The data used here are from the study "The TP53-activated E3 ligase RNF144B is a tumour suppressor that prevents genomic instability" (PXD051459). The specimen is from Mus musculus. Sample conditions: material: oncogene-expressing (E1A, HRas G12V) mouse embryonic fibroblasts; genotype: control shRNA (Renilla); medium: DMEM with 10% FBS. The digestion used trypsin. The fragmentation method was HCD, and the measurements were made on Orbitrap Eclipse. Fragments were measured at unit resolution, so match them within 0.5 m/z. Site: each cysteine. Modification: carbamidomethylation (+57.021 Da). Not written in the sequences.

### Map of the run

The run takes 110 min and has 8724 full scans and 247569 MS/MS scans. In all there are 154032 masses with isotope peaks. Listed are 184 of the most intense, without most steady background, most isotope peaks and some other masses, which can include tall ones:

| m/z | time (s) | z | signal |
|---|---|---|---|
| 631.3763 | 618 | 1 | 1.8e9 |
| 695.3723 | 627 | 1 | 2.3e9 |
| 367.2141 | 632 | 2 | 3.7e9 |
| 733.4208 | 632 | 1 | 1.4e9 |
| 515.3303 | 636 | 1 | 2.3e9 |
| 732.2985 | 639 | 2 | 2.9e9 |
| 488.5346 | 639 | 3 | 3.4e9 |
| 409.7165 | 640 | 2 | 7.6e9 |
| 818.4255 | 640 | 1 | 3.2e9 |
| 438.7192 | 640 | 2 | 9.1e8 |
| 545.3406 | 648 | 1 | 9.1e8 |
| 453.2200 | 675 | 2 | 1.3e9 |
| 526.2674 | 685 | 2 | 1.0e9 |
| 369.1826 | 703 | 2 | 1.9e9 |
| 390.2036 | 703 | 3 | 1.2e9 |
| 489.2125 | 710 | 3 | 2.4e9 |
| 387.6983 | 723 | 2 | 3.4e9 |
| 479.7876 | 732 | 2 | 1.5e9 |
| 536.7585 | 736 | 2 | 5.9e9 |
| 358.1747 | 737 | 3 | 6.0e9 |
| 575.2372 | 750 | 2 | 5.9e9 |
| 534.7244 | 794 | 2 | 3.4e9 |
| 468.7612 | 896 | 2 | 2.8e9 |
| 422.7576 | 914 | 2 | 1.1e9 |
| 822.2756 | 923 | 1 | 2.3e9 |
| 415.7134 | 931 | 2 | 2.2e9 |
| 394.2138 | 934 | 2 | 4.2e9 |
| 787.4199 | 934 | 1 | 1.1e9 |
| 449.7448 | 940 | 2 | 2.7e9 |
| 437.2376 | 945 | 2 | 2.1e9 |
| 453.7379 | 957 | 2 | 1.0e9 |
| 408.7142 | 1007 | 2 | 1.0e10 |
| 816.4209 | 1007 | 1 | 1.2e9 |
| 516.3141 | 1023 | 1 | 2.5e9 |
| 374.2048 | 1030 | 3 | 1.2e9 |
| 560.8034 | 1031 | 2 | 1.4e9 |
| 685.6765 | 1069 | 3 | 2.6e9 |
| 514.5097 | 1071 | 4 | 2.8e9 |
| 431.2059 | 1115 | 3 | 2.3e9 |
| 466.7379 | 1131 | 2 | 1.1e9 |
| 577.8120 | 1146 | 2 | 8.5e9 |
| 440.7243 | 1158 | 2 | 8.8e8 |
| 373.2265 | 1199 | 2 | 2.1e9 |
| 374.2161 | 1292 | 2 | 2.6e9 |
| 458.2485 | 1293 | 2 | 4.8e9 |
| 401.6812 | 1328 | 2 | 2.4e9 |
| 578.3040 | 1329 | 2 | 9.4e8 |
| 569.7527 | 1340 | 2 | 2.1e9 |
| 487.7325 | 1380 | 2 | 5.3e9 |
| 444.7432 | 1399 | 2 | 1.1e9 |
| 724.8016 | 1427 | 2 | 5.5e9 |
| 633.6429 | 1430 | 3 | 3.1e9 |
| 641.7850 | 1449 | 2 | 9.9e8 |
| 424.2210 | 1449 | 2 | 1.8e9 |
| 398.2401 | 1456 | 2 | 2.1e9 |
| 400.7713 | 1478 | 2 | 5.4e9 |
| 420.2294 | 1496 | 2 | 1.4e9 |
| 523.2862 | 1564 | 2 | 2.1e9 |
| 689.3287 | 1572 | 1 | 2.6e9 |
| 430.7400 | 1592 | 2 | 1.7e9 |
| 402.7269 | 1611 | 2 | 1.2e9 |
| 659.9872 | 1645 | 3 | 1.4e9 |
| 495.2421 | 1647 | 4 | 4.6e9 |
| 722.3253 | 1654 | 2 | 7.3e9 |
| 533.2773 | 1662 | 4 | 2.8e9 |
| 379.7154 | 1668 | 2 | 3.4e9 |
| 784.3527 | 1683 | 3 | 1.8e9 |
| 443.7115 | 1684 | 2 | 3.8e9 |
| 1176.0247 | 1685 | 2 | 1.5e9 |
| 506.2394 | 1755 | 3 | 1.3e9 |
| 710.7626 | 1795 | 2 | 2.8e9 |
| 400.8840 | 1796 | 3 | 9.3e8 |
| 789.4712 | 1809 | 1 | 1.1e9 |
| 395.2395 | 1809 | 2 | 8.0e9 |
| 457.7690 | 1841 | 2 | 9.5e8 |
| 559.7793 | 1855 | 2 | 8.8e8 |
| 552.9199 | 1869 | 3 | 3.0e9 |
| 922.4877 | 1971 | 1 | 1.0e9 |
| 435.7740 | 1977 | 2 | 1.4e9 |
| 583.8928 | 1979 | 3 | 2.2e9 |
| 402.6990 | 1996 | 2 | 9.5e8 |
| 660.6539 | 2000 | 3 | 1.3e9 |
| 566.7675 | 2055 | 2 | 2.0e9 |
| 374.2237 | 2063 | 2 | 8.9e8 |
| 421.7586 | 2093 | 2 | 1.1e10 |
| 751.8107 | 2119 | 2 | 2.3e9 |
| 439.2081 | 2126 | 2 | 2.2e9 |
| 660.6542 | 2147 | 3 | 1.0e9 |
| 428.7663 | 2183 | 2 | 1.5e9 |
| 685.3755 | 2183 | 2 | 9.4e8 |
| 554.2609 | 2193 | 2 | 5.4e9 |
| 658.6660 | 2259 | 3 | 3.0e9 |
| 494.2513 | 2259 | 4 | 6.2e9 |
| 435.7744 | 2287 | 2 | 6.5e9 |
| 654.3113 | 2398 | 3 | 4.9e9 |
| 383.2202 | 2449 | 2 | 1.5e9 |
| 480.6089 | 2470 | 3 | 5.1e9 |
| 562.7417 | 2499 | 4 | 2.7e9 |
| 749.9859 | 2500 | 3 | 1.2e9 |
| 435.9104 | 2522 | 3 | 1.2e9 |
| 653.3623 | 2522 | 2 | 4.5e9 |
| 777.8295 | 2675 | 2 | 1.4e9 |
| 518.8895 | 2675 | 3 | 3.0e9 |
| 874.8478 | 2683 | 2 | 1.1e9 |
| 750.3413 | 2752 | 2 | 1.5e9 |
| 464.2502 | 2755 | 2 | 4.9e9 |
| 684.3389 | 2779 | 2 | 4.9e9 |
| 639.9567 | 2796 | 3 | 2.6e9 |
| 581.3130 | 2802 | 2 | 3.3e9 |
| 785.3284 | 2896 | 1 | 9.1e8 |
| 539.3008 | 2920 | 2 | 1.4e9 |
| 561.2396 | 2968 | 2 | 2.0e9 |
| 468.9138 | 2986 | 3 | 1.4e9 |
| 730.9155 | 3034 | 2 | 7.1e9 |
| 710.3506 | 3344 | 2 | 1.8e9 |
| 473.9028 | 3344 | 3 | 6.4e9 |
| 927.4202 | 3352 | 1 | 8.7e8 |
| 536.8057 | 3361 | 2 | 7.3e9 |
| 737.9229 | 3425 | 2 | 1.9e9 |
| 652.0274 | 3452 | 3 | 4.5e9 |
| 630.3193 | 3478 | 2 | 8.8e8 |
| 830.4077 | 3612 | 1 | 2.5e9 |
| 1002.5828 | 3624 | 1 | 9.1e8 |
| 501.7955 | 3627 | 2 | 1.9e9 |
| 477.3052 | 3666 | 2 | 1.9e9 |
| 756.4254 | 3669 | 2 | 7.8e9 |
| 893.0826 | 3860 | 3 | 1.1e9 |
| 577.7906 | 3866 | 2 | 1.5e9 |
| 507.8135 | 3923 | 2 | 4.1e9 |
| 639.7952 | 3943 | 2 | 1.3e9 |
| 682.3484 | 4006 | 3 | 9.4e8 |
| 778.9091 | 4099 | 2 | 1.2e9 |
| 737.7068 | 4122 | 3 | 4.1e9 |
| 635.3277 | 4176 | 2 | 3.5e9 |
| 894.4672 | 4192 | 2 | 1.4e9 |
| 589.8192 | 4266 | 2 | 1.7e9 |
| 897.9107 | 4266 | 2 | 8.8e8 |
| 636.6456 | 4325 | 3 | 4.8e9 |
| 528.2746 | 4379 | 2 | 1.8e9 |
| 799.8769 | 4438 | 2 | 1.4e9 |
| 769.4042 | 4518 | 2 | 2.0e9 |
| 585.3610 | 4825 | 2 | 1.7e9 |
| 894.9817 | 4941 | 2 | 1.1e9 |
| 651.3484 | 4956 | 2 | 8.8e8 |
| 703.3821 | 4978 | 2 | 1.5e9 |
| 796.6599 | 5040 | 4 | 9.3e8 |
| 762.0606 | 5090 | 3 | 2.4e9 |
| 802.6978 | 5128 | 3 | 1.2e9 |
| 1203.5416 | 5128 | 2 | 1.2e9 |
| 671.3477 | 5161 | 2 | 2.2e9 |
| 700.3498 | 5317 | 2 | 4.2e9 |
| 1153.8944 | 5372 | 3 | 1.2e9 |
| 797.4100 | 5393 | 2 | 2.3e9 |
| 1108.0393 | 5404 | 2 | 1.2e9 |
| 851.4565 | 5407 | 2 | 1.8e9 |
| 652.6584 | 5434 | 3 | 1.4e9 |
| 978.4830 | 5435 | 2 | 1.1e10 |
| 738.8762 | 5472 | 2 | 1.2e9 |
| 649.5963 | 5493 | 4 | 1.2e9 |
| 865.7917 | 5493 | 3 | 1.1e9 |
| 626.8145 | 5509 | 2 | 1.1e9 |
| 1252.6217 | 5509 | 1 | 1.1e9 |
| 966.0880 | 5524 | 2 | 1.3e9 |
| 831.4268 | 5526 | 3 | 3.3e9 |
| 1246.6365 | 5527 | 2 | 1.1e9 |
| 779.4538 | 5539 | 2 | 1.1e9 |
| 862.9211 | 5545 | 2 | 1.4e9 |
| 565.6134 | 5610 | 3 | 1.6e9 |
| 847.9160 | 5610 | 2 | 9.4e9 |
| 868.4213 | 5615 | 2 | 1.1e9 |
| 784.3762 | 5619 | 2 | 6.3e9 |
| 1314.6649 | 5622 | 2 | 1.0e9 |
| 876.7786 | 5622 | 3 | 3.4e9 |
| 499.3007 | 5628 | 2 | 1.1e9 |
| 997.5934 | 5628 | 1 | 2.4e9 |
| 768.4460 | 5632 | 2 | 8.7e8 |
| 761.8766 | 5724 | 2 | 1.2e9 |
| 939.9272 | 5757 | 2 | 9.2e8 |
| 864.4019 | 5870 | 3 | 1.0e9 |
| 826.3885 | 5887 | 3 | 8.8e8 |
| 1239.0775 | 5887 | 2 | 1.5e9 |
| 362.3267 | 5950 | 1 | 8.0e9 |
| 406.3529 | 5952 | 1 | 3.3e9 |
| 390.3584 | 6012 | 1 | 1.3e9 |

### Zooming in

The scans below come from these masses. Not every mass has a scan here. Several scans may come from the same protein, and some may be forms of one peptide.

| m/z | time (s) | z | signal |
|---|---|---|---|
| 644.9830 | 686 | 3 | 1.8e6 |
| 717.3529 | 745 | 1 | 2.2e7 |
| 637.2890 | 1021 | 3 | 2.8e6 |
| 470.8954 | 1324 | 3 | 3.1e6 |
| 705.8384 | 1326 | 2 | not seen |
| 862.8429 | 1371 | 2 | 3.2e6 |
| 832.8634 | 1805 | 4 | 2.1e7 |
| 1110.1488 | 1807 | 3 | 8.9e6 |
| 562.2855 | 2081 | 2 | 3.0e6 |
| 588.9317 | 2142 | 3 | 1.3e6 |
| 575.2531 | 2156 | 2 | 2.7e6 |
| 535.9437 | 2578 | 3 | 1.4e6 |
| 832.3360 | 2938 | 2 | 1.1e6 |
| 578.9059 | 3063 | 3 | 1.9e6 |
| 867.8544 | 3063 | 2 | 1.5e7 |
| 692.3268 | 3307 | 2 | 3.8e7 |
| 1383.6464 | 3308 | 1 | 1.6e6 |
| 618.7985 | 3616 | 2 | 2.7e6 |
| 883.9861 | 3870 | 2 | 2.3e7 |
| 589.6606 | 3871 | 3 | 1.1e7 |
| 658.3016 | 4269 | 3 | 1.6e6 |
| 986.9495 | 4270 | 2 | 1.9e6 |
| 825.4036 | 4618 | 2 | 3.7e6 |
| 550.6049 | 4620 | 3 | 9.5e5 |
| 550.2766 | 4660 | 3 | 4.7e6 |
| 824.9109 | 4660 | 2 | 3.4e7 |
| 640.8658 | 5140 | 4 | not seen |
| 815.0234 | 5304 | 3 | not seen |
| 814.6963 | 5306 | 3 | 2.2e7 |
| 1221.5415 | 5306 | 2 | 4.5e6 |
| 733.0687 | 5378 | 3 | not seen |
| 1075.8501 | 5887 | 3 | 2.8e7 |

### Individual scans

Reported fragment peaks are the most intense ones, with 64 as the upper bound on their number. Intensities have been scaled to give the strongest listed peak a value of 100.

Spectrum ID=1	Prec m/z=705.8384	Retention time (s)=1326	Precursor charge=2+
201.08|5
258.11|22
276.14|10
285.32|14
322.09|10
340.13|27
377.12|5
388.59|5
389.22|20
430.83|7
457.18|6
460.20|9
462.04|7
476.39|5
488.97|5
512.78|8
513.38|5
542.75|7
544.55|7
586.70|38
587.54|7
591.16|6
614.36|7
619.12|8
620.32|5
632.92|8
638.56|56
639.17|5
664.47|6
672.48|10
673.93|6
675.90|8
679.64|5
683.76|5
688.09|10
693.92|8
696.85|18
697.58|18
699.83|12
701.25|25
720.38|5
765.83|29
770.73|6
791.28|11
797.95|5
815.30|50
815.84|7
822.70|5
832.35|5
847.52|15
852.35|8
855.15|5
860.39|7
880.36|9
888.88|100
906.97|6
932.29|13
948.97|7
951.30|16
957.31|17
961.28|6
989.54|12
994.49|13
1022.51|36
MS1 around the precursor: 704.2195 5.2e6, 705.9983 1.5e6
Peak identities: y2 (276.14) | y3 (389.22) | y4 (460.20) | y5 (620.32) | b2 (258.11) | b5 (619.12) | b6 (720.38) | b7 (791.28) | b8 (951.30) | b9 (1022.51) | b11++ (632.92) | a5 (591.16) | precursor-H2O++ (696.85)
First choice: RTTMETACALEK
Probability correct: 99%
Next best: none close
From: F-box only protein 22 (Fbxo22, Q78JE5)

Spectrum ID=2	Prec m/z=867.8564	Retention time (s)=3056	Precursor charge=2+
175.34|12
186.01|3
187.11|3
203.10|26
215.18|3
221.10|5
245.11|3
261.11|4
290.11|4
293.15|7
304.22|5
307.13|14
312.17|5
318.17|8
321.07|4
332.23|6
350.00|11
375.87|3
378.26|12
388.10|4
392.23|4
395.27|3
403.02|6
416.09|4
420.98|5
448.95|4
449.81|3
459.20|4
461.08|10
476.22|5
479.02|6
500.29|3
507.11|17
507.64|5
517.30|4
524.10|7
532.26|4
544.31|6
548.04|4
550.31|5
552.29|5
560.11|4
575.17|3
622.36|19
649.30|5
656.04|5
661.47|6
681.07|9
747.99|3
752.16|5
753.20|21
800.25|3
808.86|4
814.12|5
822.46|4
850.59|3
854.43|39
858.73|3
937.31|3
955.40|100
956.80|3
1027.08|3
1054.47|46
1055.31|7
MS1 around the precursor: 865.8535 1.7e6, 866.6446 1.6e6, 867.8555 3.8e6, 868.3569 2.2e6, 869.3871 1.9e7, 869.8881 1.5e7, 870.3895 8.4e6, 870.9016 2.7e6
Peak identities: y2 (307.13) | y3 (378.26) | y4 (507.11) | y5 (622.36) | y6 (753.20) | y7 (854.43) | y8 (955.40) | y9 (1054.47) | b2 (203.10) | b3 (332.23) | b5 (552.29) | b6 (681.07) | y2-NH3 (290.11) | y8-H2O (937.31) | a2 (175.34) | a3 (304.22) | y9 isotope (1055.31)
First choice: AMEGYEVTTMDEACK
Probability correct: 99%
Next best: none close
From: Adenosylhomocysteinase (Ahcy, P50247)

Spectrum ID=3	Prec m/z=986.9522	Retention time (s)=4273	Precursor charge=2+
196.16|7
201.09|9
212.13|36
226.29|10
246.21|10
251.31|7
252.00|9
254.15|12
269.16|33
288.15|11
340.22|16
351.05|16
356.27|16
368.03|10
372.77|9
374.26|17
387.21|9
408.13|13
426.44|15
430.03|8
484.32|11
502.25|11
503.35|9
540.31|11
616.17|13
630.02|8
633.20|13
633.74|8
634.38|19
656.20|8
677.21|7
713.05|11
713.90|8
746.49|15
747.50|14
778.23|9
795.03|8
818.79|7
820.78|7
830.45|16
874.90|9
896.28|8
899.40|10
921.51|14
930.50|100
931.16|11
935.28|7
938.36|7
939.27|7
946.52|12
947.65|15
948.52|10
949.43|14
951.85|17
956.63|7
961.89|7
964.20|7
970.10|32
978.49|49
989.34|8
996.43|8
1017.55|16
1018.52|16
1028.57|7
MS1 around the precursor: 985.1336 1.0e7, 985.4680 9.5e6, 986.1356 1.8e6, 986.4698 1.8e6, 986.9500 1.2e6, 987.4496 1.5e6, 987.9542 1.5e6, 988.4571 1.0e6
Peak identities: y2 (246.21) | y3 (374.26) | y4 (502.25) | y6 (746.49) | y8 (946.52) | y9 (1017.55) | b2 (212.13) | b3 (269.16) | b6 (540.31) | y3-H2O (356.27) | y4-H2O (484.32) | b5-NH3 (408.13) | b10-H2O (938.36) | a4 (340.22)
First choice: NPGVGN[+0.9840]GDDEAAELMQQVK
Probability correct: 99%
Next best: none close
From: Microtubule-associated protein RP/EB family member 1 (Mapre1, Q61166)

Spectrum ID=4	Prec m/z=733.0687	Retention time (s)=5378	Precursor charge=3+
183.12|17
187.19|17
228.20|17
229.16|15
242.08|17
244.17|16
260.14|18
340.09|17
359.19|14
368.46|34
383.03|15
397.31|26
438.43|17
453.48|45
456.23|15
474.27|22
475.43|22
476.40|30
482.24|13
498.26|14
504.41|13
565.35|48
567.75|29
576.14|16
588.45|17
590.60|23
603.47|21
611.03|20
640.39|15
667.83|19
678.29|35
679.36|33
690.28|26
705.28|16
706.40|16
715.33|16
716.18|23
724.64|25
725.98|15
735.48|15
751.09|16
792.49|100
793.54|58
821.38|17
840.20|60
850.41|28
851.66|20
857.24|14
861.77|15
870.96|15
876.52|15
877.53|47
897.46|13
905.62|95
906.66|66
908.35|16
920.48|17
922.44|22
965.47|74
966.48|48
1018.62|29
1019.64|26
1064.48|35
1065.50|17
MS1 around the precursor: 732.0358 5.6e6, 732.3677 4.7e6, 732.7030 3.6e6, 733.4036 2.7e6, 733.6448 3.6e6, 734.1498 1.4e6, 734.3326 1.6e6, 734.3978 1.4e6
Peak identities: y2 (260.14) | y3 (359.19) | y4 (474.27) | y6 (690.28) | y7 (850.41) | y8 (965.47) | y9 (1064.48) | b5 (565.35) | b7 (735.48) | b7++ (368.46) | b8 (792.49) | b9 (905.62) | b9++ (453.48) | b10 (1018.62) | y4-H2O (456.23) | a2 or y2-H2O (242.08) | b8 isotope (793.54) | b9 isotope (906.66) | y8 isotope (966.48) | y9 isotope (1065.50)
First choice: RLPVVIGGLLDVDCSEDVIK
Probability correct: 99%
Next best: none close
From: Clathrin heavy chain 1 (Cltc, Q68FD5)

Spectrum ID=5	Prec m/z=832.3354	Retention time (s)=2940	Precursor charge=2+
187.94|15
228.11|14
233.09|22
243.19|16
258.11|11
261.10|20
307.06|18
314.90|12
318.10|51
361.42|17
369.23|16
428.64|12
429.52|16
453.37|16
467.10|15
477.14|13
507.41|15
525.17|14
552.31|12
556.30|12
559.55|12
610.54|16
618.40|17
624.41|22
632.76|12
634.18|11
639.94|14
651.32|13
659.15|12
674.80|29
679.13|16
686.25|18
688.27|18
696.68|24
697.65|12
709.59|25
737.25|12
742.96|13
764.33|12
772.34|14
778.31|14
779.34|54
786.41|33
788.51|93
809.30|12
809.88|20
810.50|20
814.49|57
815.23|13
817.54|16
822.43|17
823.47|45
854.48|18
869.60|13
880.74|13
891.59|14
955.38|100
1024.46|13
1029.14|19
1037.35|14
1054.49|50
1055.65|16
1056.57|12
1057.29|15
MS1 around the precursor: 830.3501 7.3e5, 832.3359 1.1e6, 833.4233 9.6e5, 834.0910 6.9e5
Against scan 2, this peptide measures about 71.04 Da lighter. Shared peaks include scan 2's y2, y4, y7, y8 and y9. Shifted by that mass: scan 2's b3 to 261.10 (b2 here).
Peak identities: y2 (307.06) | y4 (507.41) | y7 (854.48) | y8 (955.38) | y9 (1054.49) | b2 (261.10) | b3 (318.10) | b7 (810.50) | b2-H2O (243.19) | b9-H2O (1024.46) | a2 (233.09) | precursor-H2O++ (823.47) | y9 isotope (1055.65)
First choice: MEGYEVTTMDEACK
Probability correct: 99%
Next best: none close
From: Adenosylhomocysteinase (Ahcy, P50247)

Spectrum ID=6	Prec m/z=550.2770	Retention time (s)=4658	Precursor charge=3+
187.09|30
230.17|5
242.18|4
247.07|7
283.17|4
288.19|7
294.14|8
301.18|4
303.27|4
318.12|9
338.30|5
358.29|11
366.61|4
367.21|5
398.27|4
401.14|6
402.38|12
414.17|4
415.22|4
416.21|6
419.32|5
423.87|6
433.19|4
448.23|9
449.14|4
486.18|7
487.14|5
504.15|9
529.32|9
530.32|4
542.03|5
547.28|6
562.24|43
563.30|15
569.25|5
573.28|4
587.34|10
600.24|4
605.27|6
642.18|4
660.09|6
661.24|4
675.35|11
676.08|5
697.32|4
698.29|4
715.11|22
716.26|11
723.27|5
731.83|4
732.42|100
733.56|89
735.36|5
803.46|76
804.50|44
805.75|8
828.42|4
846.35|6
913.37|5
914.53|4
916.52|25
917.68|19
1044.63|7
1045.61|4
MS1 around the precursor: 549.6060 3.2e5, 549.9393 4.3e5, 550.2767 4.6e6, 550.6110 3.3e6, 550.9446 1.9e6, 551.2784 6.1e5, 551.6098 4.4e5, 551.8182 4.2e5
Peak identities: y2 (288.19) | y3 (448.23) | y4 (562.24) | y5 (675.35) | y6 (732.42) | y7 (803.46) | y7++ (402.38) | y8 (916.52) | y9 (1044.63) | y10++ (573.28) | y13++ (731.83) | b2 (187.09) | b3 (318.12) | b4 (433.19) | b5 (504.15) | b6 (605.27) | b8 (846.35) | b8++ (423.87) | b5-H2O (486.18) | b7-H2O++ (358.29) | b8-H2O (828.42) | y3 isotope (449.14) | y4 isotope (563.30) | y7 isotope (804.50) | y8 isotope (917.68) | y9 isotope (1045.61)
First choice: SVMDATQIAGLNCLR
Probability correct: 99%
Next best: none close
From: Heat shock 70 kDa protein 4 (Hspa4, Q61316)

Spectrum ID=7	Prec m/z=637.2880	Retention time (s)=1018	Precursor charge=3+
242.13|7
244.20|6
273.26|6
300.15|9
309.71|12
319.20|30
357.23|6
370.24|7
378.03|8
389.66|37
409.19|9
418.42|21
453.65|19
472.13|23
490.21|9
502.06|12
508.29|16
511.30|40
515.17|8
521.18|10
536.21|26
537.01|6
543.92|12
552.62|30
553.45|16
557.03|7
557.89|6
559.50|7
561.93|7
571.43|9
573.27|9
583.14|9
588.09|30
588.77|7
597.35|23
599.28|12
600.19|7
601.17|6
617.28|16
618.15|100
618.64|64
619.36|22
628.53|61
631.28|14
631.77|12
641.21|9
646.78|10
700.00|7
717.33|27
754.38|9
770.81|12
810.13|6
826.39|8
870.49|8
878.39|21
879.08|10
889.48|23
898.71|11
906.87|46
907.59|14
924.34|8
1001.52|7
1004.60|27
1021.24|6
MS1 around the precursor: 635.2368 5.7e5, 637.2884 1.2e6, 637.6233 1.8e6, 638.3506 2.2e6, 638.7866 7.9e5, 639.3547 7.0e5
Peak identities: y3 (319.20) | y5 (521.18) | y6 (618.15) | y6++ (309.71) | y7 (717.33) | y9 (889.48) | y10 (1004.60) | y14++ (700.00) | y16++ (770.81) | y17+++ (557.03) | y18++ (878.39) | y19++ (906.87) | b3 (242.13) | b4 (370.24) | b7 (641.21) | b8++ (389.66) | b9++ (418.42) | b10++ (453.65) | b11++ (511.30) | b12++ (561.93) | b13++ (597.35) | b14++ (646.78) | y2-H2O (244.20)
First choice: PGSQAAEHGADTAVPSDGDK
Probability correct: 99%
Next best: none close
From: Heat shock 70 kDa protein 4 (Hspa4, Q61316)

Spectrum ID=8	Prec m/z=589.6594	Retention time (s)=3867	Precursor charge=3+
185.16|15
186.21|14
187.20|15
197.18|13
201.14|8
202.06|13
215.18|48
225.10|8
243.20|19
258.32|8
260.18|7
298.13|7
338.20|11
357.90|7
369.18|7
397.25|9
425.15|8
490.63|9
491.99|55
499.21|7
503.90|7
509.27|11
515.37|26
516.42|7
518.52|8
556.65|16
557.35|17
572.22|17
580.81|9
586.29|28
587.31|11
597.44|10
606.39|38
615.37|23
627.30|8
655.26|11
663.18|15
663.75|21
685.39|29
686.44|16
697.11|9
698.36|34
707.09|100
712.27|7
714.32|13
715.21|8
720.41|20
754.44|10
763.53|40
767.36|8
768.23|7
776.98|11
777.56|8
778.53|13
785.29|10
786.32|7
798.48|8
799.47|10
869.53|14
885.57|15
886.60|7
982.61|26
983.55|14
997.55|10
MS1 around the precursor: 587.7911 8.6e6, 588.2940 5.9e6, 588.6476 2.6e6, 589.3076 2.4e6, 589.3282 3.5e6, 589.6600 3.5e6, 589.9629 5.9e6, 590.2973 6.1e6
Peak identities: y5 (515.37) | y5++ (258.32) | y6 (586.29) | y7 (685.39) | y8 (798.48) | y9 (885.57) | y10 (982.61) | y10++ (491.99) | y14++ (663.18) | b6 (615.37) | b7 (714.32) | b8 (785.29) | b4-H2O (425.15) | b8-H2O or b16++ (767.36) | y5 isotope (516.42) | y6 isotope (587.31) | y7 isotope (686.44) | b7 isotope (715.21) | y9 isotope (886.60) | y10 isotope (983.55)
First choice: QGQETAVAPSLVAPALSK
Probability correct: 98%
Next best: none close
From: Microtubule-associated protein RP/EB family member 1 (Mapre1, Q61166)

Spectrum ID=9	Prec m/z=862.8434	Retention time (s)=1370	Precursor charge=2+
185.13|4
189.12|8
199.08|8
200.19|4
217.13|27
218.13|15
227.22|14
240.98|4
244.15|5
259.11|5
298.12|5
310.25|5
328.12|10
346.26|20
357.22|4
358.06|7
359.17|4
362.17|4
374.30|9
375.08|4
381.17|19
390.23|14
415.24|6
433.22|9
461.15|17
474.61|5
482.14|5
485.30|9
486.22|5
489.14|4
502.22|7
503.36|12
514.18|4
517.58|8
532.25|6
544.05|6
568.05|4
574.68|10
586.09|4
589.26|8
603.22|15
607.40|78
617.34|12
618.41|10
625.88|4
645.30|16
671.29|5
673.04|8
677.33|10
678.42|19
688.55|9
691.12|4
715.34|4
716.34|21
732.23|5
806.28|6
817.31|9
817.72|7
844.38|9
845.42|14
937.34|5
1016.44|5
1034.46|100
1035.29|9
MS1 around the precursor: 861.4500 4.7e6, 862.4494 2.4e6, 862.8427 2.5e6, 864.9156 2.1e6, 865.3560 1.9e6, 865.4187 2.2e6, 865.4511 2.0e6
Peak identities: y2 (218.13) | y4 (461.15) | y6 (677.33) | y7 (806.28) | y8 (937.34) | y9 (1034.46) | b2 (217.13) | b3 (346.26) | b4 (433.22) | b6 (691.12) | y9-H2O (1016.44) | b2-H2O (199.08) | b3-H2O (328.12) | b4-H2O (415.24) | a2 (189.12) | y9 isotope (1035.29)
First choice: SEESEEPMETDQN[+0.9840]AK
Probability correct: 90%
Next best: SEESEEPMETDQ[+0.9840]NAK, 10%
From: Heat shock 70 kDa protein 4 (Hspa4, Q61316)

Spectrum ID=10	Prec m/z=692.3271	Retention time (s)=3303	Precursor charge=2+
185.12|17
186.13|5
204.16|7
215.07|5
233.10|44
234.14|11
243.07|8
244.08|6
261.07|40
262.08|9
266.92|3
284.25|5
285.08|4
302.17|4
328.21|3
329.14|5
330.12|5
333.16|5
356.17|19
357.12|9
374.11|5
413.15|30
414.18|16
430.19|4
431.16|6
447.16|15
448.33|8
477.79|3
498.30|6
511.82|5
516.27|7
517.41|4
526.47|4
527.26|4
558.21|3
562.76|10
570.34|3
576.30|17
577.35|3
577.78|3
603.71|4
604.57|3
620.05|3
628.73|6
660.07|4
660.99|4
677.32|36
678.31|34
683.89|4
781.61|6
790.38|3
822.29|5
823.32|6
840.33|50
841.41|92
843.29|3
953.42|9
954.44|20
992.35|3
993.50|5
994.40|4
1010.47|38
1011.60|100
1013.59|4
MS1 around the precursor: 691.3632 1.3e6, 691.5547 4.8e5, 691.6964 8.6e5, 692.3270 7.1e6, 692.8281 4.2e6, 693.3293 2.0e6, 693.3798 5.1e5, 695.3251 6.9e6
Peak identities: y2 (204.16) | y3 (333.16) | y4 (447.16) | y5 (576.30) | y6 (677.32) | y7 (840.33) | y8 (953.42) | y9 (1010.47) | y10++ (562.76) | b2 (261.07) | b3 (374.11) | b4 (431.16) | y4-NH3 (430.19) | y5-H2O (558.21) | y7-H2O (822.29) | y7-NH3 (823.32) | y9-NH3 (993.50) | b2-H2O (243.07) | b3-H2O (356.17) | b4-H2O (413.15) | b7-H2O (790.38) | a2 (233.10) | a5 (516.27) | y5 isotope (577.35) | y9-NH3 isotope (994.40)
First choice: EMLGLYTENEGK
Probability correct: 99%
Next best: none close
From: a variant or close relative of Heat shock 70 kDa protein 4 (Hspa4, Q61316)

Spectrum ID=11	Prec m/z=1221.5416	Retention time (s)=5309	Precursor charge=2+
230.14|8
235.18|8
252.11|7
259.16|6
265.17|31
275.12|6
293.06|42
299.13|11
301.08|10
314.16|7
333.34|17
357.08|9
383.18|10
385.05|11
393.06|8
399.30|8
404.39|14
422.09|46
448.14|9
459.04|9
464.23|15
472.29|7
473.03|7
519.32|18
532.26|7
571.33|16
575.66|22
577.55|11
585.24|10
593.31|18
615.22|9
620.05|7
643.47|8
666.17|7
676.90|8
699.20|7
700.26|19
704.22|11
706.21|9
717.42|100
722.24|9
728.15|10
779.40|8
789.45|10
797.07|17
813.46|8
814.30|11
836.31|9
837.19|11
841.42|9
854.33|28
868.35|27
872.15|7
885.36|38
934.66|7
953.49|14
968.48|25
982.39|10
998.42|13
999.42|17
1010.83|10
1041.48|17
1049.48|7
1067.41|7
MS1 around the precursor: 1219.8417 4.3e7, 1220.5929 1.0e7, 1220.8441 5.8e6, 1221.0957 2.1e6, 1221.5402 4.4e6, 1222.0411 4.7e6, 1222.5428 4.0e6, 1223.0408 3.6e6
Peak identities: y2 (333.34) | y3 (404.39) | y4 (519.32) | y6 (717.42) | y7 (854.33) | y8 (968.48) | y13++ (779.40) | y15++ (872.15) | b2 (293.06) | b3 (422.09) | b4 (585.24) | b5 (700.26) | b6 (814.30) | b7 (885.36) | b8 (998.42) | b2-H2O (275.12) | b7-NH3 (868.35) | a2 (265.17)
First choice: YEEYDNAIITMMNHPTDAWK
Probability correct: 99%
Next best: none close
From: Clathrin heavy chain 1 (Cltc, Q68FD5)

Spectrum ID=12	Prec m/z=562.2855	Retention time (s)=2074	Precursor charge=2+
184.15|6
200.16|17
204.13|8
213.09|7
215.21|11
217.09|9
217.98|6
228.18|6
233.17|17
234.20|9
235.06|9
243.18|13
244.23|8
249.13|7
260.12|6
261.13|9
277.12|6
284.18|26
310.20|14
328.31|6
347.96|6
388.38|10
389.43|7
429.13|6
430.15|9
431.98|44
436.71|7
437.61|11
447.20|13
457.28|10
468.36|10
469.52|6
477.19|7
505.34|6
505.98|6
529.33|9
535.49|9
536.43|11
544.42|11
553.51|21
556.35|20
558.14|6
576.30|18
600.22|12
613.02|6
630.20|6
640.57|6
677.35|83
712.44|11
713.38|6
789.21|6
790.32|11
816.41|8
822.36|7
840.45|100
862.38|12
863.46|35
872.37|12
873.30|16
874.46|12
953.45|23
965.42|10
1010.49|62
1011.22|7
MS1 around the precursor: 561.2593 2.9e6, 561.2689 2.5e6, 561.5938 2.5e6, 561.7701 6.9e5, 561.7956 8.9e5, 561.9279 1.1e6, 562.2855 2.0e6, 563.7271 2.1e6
Against scan 10, the neutral mass is about 260.08 Da lighter. Shared peaks include that scan's y2, y5, y6, y7, y8 and y9.
Peak identities: y2 (204.13) | y5 (576.30) | y6 (677.35) | y7 (840.45) | y8 (953.45) | y8++ (477.19) | y9 (1010.49) | y9++ (505.98) | b3 (284.18) | y4-NH3 (430.15) | y7-H2O (822.36) | y4 or b4 (447.20) | precursor-H2O++ (553.51)
First choice: LGLYTENEGK
Probability correct: 99%
Next best: none close
From: a variant or close relative of Heat shock 70 kDa protein 4 (Hspa4, Q61316)

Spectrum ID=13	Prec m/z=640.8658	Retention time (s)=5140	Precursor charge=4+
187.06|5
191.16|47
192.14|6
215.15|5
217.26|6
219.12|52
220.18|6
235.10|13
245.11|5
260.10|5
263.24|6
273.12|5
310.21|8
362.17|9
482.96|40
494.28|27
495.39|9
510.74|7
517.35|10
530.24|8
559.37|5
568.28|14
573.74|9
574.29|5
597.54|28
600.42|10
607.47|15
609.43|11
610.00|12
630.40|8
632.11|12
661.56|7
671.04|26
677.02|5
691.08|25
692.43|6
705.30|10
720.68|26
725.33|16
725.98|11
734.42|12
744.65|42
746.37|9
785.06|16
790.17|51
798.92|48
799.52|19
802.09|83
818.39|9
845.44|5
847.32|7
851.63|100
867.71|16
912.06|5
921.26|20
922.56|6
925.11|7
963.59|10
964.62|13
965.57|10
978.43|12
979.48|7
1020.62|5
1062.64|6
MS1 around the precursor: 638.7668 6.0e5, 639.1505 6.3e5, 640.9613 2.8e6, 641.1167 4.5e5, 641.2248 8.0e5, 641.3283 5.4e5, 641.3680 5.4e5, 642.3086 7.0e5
Peak identities: y2 (260.10) | y4 (494.28) | y5 (607.47) | y6 (720.68) | y8 (964.62) | y8++ (482.96) | y22+++ (802.09) | b5++ (263.24) | b9 (922.56) | b11++ (573.74) | b12++ (609.43) | b13++ (691.08) | b14++ (734.42) | b15++ (798.92) | b17++ (921.26) | b7-H2O (692.43) | b12-H2O++ (600.42) | b15-H2O++ (790.17) | b17-H2O++ (912.06) | y7 or y15-H2O++ (867.71) | y4 isotope (495.39) | y8 isotope (965.57)
First choice: RAALLNAVLHSAYSEPFLLPHLK
Probability correct: 99%
Next best: none close
From: Nucleolar protein 11 (Nol11, Q8BJW5)

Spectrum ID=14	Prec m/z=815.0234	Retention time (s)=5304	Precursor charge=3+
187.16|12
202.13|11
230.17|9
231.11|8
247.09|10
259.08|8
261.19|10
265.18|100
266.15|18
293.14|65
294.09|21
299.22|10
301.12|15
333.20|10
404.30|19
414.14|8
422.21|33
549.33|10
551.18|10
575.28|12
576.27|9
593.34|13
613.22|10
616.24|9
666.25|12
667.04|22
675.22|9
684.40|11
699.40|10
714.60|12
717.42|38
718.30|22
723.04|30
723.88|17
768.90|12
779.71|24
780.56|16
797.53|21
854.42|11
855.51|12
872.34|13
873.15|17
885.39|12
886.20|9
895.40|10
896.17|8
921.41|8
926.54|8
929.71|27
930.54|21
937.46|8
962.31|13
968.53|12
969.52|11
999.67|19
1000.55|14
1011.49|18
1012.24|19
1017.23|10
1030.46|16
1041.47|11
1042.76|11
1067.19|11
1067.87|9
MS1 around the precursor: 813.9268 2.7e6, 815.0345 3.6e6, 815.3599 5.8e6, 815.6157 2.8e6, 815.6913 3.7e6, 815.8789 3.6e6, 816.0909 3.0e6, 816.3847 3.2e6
Against scan 11, this peptide measures about 0.98 Da heavier. Shared peaks include that scan's b2, b3, b7, y2, y3, y6 and y7.
Peak identities: y2 (333.20) | y3 (404.30) | y6 (717.42) | y7 (854.42) | y10++ (616.24) | y11++ (667.04) | b2 (293.14) | b3 (422.21) | b7 (885.39) | y6-H2O (699.40) | a2 (265.18) | y17++ or b17-H2O++ (1011.49) | y6 isotope (718.30) | b7 isotope (886.20)
First choice: YEEYDNAIITMMN[+0.9840]HPTDAWK
Probability correct: 55%
Next best: YEEYDN[+0.9840]AIITMMNHPTDAWK, 35%; anything else, 10%
From: Clathrin heavy chain 1 (Cltc, Q68FD5)

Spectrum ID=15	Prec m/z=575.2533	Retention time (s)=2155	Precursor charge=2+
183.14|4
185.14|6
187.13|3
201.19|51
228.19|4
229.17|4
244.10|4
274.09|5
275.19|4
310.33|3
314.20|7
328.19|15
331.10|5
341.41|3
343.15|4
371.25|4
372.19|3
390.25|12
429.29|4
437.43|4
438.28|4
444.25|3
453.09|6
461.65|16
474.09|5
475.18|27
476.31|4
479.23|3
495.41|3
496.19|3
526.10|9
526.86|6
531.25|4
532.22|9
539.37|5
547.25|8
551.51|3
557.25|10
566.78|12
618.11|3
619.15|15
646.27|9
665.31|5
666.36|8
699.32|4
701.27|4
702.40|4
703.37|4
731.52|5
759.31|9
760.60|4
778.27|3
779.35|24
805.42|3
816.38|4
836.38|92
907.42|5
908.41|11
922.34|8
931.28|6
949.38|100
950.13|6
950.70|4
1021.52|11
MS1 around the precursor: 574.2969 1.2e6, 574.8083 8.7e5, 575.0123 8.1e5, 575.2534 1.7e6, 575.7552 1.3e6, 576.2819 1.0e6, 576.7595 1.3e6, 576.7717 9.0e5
Peak identities: y3 (328.19) | y4 (475.18) | y5 (532.22) | y6 (619.15) | y7 (779.35) | y7++ (390.25) | y8 (836.38) | y9 (949.38) | b2 (201.19) | b3 (314.20) | b4 (371.25) | b5 (531.25) | b2-H2O (183.14) | a4 (343.15) | y4 isotope (476.31)
First choice: TVIGCSGFHGD
Probability correct: 99%
Next best: none close
From: Proteasome subunit beta type-1 (Psmb1, O09061)

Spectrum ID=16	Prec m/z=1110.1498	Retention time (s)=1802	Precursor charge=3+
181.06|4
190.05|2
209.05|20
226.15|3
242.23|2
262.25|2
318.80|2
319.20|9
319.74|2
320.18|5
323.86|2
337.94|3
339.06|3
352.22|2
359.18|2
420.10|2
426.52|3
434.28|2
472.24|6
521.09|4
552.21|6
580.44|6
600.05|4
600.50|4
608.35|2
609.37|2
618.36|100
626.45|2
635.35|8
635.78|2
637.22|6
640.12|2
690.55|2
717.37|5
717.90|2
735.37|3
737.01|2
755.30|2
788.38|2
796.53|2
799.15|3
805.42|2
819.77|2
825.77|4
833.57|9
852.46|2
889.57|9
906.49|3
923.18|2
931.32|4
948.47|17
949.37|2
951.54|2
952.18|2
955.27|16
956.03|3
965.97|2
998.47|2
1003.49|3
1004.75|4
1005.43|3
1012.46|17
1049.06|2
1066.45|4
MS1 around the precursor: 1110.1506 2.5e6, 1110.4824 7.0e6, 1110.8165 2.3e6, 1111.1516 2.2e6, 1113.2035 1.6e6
Against scan 7, this peptide measures about 1418.59 Da heavier. Recurring here: scan 7's y3, y6 and y9.
Peak identities: y3 (319.20) | y4 (434.28) | y6 (618.36) | y8 (788.38) | y9 (889.57) | y21++ (1012.46) | b2 (209.05) | b6 (637.22) | b8 (833.57) | b9 (948.47) | b10 (1005.43) | a2 (181.06) | y30+++ or y20++ (955.27) | b9 isotope (949.37)
First choice: HAEQNGPVDGQGDNPGSQAAEHGADTAVPSDGDK
Probability correct: 99%
Next best: none close
From: Heat shock 70 kDa protein 4 (Hspa4, Q61316)

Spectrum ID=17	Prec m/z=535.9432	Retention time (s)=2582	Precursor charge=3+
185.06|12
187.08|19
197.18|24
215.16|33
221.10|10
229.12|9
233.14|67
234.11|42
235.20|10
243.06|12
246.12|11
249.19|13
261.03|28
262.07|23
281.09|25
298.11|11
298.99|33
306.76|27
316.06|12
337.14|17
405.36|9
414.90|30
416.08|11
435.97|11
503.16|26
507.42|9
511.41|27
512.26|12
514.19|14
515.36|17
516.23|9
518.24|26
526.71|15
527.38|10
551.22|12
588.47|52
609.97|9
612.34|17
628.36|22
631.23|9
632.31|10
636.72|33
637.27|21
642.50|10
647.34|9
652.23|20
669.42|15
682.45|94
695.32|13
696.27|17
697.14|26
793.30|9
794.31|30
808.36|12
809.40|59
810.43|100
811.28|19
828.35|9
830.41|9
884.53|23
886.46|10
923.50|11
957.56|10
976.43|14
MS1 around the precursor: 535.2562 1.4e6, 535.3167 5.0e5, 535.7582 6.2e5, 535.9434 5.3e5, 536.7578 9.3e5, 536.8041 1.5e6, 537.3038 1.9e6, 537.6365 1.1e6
Peak identities: y4 (515.36) | y5 (612.34) | y6 (669.42) | y9 (884.53) | y10++ (511.41) | y12++ (588.47) | y14++ (682.45) | b2 (243.06) | a2 (215.16)
First choice: ELGMGPHGSAGPVQLR
Probability correct: 99%
Next best: none close
From: Proteasome subunit beta type-1 (Psmb1, O09061)

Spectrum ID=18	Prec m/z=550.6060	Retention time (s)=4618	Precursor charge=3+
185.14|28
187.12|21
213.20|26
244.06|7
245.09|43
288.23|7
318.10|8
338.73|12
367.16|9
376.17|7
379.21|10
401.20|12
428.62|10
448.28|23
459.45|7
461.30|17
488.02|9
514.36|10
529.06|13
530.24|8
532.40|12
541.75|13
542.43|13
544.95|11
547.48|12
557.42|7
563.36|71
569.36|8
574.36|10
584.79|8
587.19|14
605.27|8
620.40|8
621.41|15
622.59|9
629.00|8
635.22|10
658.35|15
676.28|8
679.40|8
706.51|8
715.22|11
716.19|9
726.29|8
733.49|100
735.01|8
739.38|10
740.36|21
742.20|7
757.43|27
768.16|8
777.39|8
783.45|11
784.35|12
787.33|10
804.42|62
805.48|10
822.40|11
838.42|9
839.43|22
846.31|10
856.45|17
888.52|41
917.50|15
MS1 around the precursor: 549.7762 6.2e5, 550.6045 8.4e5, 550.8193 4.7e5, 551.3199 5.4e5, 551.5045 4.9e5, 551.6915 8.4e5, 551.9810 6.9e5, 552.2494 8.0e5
Against scan 6, the neutral mass is about 0.99 Da heavier. The peaks in common include scan 6's b2, b3, b6, y2 and y3.
Peak identities: y2 (288.23) | y3 (448.28) | y4 (563.36) | y5 (676.28) | y5++ (338.73) | y6 (733.49) | y7 (804.42) | b2 (187.12) | b3 (318.10) | b6 (605.27) | b10++ (488.02) | b7++ or y6++ (367.16) | y8 or b9 (917.50) | y7 isotope (805.48)
First choice: SVMDATQIAGLN[+0.9840]CLR
Probability correct: 99%
Next best: none close
From: Heat shock 70 kDa protein 4 (Hspa4, Q61316)

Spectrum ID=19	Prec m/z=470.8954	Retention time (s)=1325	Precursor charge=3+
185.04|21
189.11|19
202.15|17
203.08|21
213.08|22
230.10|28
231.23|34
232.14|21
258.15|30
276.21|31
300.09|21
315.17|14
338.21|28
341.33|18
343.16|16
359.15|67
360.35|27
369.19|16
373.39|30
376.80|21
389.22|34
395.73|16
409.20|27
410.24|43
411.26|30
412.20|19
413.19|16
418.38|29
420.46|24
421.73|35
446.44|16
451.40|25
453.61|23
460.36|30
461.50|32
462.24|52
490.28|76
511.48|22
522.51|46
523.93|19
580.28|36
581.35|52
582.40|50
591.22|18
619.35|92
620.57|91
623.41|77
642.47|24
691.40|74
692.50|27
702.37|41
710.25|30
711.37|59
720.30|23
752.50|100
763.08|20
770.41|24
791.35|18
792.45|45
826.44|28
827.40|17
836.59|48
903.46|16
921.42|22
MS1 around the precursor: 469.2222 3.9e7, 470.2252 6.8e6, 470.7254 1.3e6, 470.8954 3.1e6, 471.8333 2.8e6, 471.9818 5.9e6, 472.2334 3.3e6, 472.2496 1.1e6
The same neutral mass as scan 1, at another charge and at about the same time. Recurring here: scan 1's b2, b5, b6, b7, y2, y3 and y4.
Peak identities: y2 (276.21) | y3 (389.22) | y4 (460.36) | y6 (691.40) | y7 (792.45) | y8 (921.42) | y8++ (461.50) | b2 (258.15) | b3 (359.15) | b4 (490.28) | b5 (619.35) | b6 (720.30) | b7 (791.35) | y8-H2O (903.46) | b3-H2O (341.33) | y6 isotope (692.50)
First choice: RTTMETACALEK
Probability correct: 99%
Next best: none close
From: F-box only protein 22 (Fbxo22, Q78JE5)

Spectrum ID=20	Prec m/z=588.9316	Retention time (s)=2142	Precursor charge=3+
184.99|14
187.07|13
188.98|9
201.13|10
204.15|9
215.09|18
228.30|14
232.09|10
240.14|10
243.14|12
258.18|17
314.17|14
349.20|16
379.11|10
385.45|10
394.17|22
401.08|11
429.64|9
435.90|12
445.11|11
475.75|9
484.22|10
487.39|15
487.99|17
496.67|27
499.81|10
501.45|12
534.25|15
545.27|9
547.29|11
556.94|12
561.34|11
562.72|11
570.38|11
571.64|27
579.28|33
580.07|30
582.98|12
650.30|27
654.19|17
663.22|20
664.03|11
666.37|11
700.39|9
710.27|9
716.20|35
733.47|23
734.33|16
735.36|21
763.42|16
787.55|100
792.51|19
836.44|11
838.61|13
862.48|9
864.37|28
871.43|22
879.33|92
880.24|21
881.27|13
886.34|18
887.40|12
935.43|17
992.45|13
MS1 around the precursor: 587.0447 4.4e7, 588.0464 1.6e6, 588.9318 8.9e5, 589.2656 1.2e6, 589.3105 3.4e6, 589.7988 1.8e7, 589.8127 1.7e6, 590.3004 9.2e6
Peak identities: y4 (534.25) | y5 (663.22) | y7 (879.33) | b7 (716.20) | b8++ (394.17) | b9 (886.34) | b10++ (487.39) | y5 isotope (664.03) | y7 isotope (880.24) | b9 isotope (887.40)
First choice: RSDQGGDAVSEEDMLR
Probability correct: 99%
Next best: none close
From: Ataxin-3 (Atxn3, Q9CVD2)

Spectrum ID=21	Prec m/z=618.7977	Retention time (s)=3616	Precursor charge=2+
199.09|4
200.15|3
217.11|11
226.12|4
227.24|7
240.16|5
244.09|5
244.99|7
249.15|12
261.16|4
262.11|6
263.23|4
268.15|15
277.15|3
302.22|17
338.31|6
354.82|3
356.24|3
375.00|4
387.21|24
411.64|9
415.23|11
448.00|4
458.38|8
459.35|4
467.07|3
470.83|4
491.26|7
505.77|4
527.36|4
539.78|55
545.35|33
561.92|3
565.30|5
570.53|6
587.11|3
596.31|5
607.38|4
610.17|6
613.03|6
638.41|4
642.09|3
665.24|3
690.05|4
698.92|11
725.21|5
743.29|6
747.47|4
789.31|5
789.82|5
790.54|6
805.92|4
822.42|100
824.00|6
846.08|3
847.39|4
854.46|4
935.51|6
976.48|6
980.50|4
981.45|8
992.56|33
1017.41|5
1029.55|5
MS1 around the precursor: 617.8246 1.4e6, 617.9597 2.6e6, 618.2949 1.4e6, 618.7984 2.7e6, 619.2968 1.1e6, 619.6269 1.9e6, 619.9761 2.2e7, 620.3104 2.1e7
Peak identities: y2 (338.31) | y4 (596.31) | y6 (822.42) | y6++ (411.64) | y7 (935.51) | y8 (992.56) | y9++ (545.35) | b3 (302.22) | b4 (415.23) | b2-H2O (227.24) | a2 (217.11) | a4 (387.21)
First choice: FPGLPEEEYR
Probability correct: 99%
Next best: none close
From: ATP-binding cassette sub-family F member 3 (Abcf3, Q8K268)

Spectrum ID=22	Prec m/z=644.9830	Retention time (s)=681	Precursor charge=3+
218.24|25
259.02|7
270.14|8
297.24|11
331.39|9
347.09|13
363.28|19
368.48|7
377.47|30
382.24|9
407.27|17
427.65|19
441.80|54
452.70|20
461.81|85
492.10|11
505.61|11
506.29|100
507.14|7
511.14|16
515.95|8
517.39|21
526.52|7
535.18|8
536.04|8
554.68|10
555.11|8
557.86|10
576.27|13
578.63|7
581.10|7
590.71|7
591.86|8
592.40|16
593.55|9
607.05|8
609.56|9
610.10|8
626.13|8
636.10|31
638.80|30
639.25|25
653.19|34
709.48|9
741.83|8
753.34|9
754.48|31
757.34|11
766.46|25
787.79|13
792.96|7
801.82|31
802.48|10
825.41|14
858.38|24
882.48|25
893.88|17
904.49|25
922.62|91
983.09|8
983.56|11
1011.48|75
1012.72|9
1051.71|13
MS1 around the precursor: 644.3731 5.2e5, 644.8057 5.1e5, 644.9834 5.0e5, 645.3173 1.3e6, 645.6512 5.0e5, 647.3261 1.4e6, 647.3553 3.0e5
Peak identities: y2 (218.24) | y3 (331.39) | y7 (754.48) | y8 (825.41) | y9 (922.62) | y9++ (461.81) | y10 (1051.71) | y10++ (526.52) | b3 (407.27) | b5++ (297.24) | b6 (753.34) | b6++ (377.47) | b7 (882.48) | b7++ (441.80) | b8 (1011.48) | b8++ (506.29) | b12++ (709.48) | b13++ (766.46) | b14++ (801.82) | b15++ (858.38) | b16++ (893.88) | b13-H2O++ (757.34) | b14-H2O++ (792.96) | precursor-H2O+++ (639.25)
First choice: RIHEGCEEPATHNALAK
Probability correct: 99%
Next best: none close
From: Clathrin heavy chain 1 (Cltc, Q68FD5)

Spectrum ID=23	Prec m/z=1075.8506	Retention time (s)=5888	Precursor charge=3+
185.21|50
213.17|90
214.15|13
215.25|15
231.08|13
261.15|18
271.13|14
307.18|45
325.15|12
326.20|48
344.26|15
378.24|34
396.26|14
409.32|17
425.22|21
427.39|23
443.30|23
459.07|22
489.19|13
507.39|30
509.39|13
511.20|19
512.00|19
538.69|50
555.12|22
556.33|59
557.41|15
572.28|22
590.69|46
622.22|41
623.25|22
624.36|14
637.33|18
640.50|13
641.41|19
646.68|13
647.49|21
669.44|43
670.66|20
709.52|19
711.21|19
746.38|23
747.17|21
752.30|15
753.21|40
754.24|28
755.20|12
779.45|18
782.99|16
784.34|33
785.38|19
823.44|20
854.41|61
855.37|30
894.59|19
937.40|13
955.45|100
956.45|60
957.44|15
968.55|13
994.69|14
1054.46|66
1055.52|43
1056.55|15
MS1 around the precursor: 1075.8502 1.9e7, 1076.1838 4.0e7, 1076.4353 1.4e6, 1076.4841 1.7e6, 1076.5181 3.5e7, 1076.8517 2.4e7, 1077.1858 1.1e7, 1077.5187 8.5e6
Against scan 2, this peptide measures about 1490.83 Da heavier. Recurring here: scan 2's y2, y3, y4, y5, y6, y7, y8 and y9.
Peak identities: y2 (307.18) | y3 (378.24) | y4 (507.39) | y5 (622.22) | y6 (753.21) | y7 (854.41) | y8 (955.45) | y9 (1054.46) | b2 (213.17) | b3 (326.20) | b4 (427.39) | b5 (556.33) | b6 (669.44) | b7 (784.34) | b9 (994.69) | b14++ (746.38) | y4-H2O (489.19) | y8-H2O (937.40) | b4-H2O (409.32) | a2 (185.21) | a6 (641.41) | b5 isotope (557.41) | y5 isotope (623.25) | b7 isotope (785.38) | y7 isotope (855.37) | y8 isotope (956.45) | y9 isotope (1055.52)
First choice: VIITEIDPINALQAAMEGYEVTTMDEACK
Probability correct: 99%
Next best: none close
From: Adenosylhomocysteinase (Ahcy, P50247)

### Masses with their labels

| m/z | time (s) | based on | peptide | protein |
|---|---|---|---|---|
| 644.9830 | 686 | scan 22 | RIHEGCEEPATHNALAK | Cltc |
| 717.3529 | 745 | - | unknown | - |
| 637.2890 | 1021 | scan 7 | PGSQAAEHGADTAVPSDGDK | Hspa4 |
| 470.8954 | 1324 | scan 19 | RTTMETACALEK | Fbxo22 |
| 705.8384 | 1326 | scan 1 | RTTMETACALEK | Fbxo22 |
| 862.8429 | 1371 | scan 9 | SEESEEPMETDQN[+0.9840]AK (site uncertain) | Hspa4 |
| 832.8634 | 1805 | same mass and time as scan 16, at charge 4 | HAEQNGPVDGQGDNPGSQAAEHGADTAVPSDGDK | Hspa4 |
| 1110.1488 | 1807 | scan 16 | HAEQNGPVDGQGDNPGSQAAEHGADTAVPSDGDK | Hspa4 |
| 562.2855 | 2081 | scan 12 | LGLYTENEGK | a variant or close relative of Hspa4 |
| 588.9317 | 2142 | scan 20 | RSDQGGDAVSEEDMLR | Atxn3 |
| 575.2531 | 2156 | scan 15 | TVIGCSGFHGD | Psmb1 |
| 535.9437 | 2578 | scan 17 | ELGMGPHGSAGPVQLR | Psmb1 |
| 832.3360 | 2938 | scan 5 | MEGYEVTTMDEACK | Ahcy |
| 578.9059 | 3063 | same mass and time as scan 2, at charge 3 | AMEGYEVTTMDEACK | Ahcy |
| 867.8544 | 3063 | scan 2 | AMEGYEVTTMDEACK | Ahcy |
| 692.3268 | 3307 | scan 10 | EMLGLYTENEGK | a variant or close relative of Hspa4 |
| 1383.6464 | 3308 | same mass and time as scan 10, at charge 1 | EMLGLYTENEGK | a variant or close relative of Hspa4 |
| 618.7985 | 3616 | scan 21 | FPGLPEEEYR | Abcf3 |
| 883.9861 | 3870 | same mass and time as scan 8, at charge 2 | QGQETAVAPSLVAPALSK | Mapre1 |
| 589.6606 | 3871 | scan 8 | QGQETAVAPSLVAPALSK | Mapre1 |
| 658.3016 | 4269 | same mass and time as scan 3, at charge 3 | NPGVGN[+0.9840]GDDEAAELMQQVK | Mapre1 |
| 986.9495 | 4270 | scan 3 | NPGVGN[+0.9840]GDDEAAELMQQVK | Mapre1 |
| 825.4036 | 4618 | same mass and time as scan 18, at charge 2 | SVMDATQIAGLN[+0.9840]CLR | Hspa4 |
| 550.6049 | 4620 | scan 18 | SVMDATQIAGLN[+0.9840]CLR | Hspa4 |
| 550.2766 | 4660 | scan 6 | SVMDATQIAGLNCLR | Hspa4 |
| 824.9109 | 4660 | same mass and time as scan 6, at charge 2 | SVMDATQIAGLNCLR | Hspa4 |
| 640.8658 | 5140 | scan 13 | RAALLNAVLHSAYSEPFLLPHLK | Nol11 |
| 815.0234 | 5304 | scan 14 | YEEYDNAIITMMN[+0.9840]HPTDAWK (site uncertain) | Cltc |
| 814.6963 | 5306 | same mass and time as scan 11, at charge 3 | YEEYDNAIITMMNHPTDAWK | Cltc |
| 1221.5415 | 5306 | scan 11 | YEEYDNAIITMMNHPTDAWK | Cltc |
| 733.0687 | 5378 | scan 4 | RLPVVIGGLLDVDCSEDVIK | Cltc |
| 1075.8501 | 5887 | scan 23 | VIITEIDPINALQAAMEGYEVTTMDEACK | Ahcy |

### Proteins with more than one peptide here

- Scans 2, 5 and 23: 3 peptides of Adenosylhomocysteinase (Ahcy, P50247). These scans cover residues 239-267 of its 432 residues.
- Scans 3 and 8: 2 peptides of Microtubule-associated protein RP/EB family member 1 (Mapre1, Q61166). These scans cover residues 131-148 and 183-201 of its 268 residues.
- Scans 4, 11, 14 and 22: 3 peptides of Clathrin heavy chain 1 (Cltc, Q68FD5). These scans cover residues 811-830, 865-881 and 1368-1387 of its 1675 residues.
- Scans 6, 7, 9, 10, 12, 16 and 18: 6 peptides of Heat shock 70 kDa protein 4 (Hspa4, Q61316) or of its close relatives.
- Scans 15 and 17: 2 peptides of Proteasome subunit beta type-1 (Psmb1, O09061). These scans cover residues 13-28 and 77-87 of its 240 residues.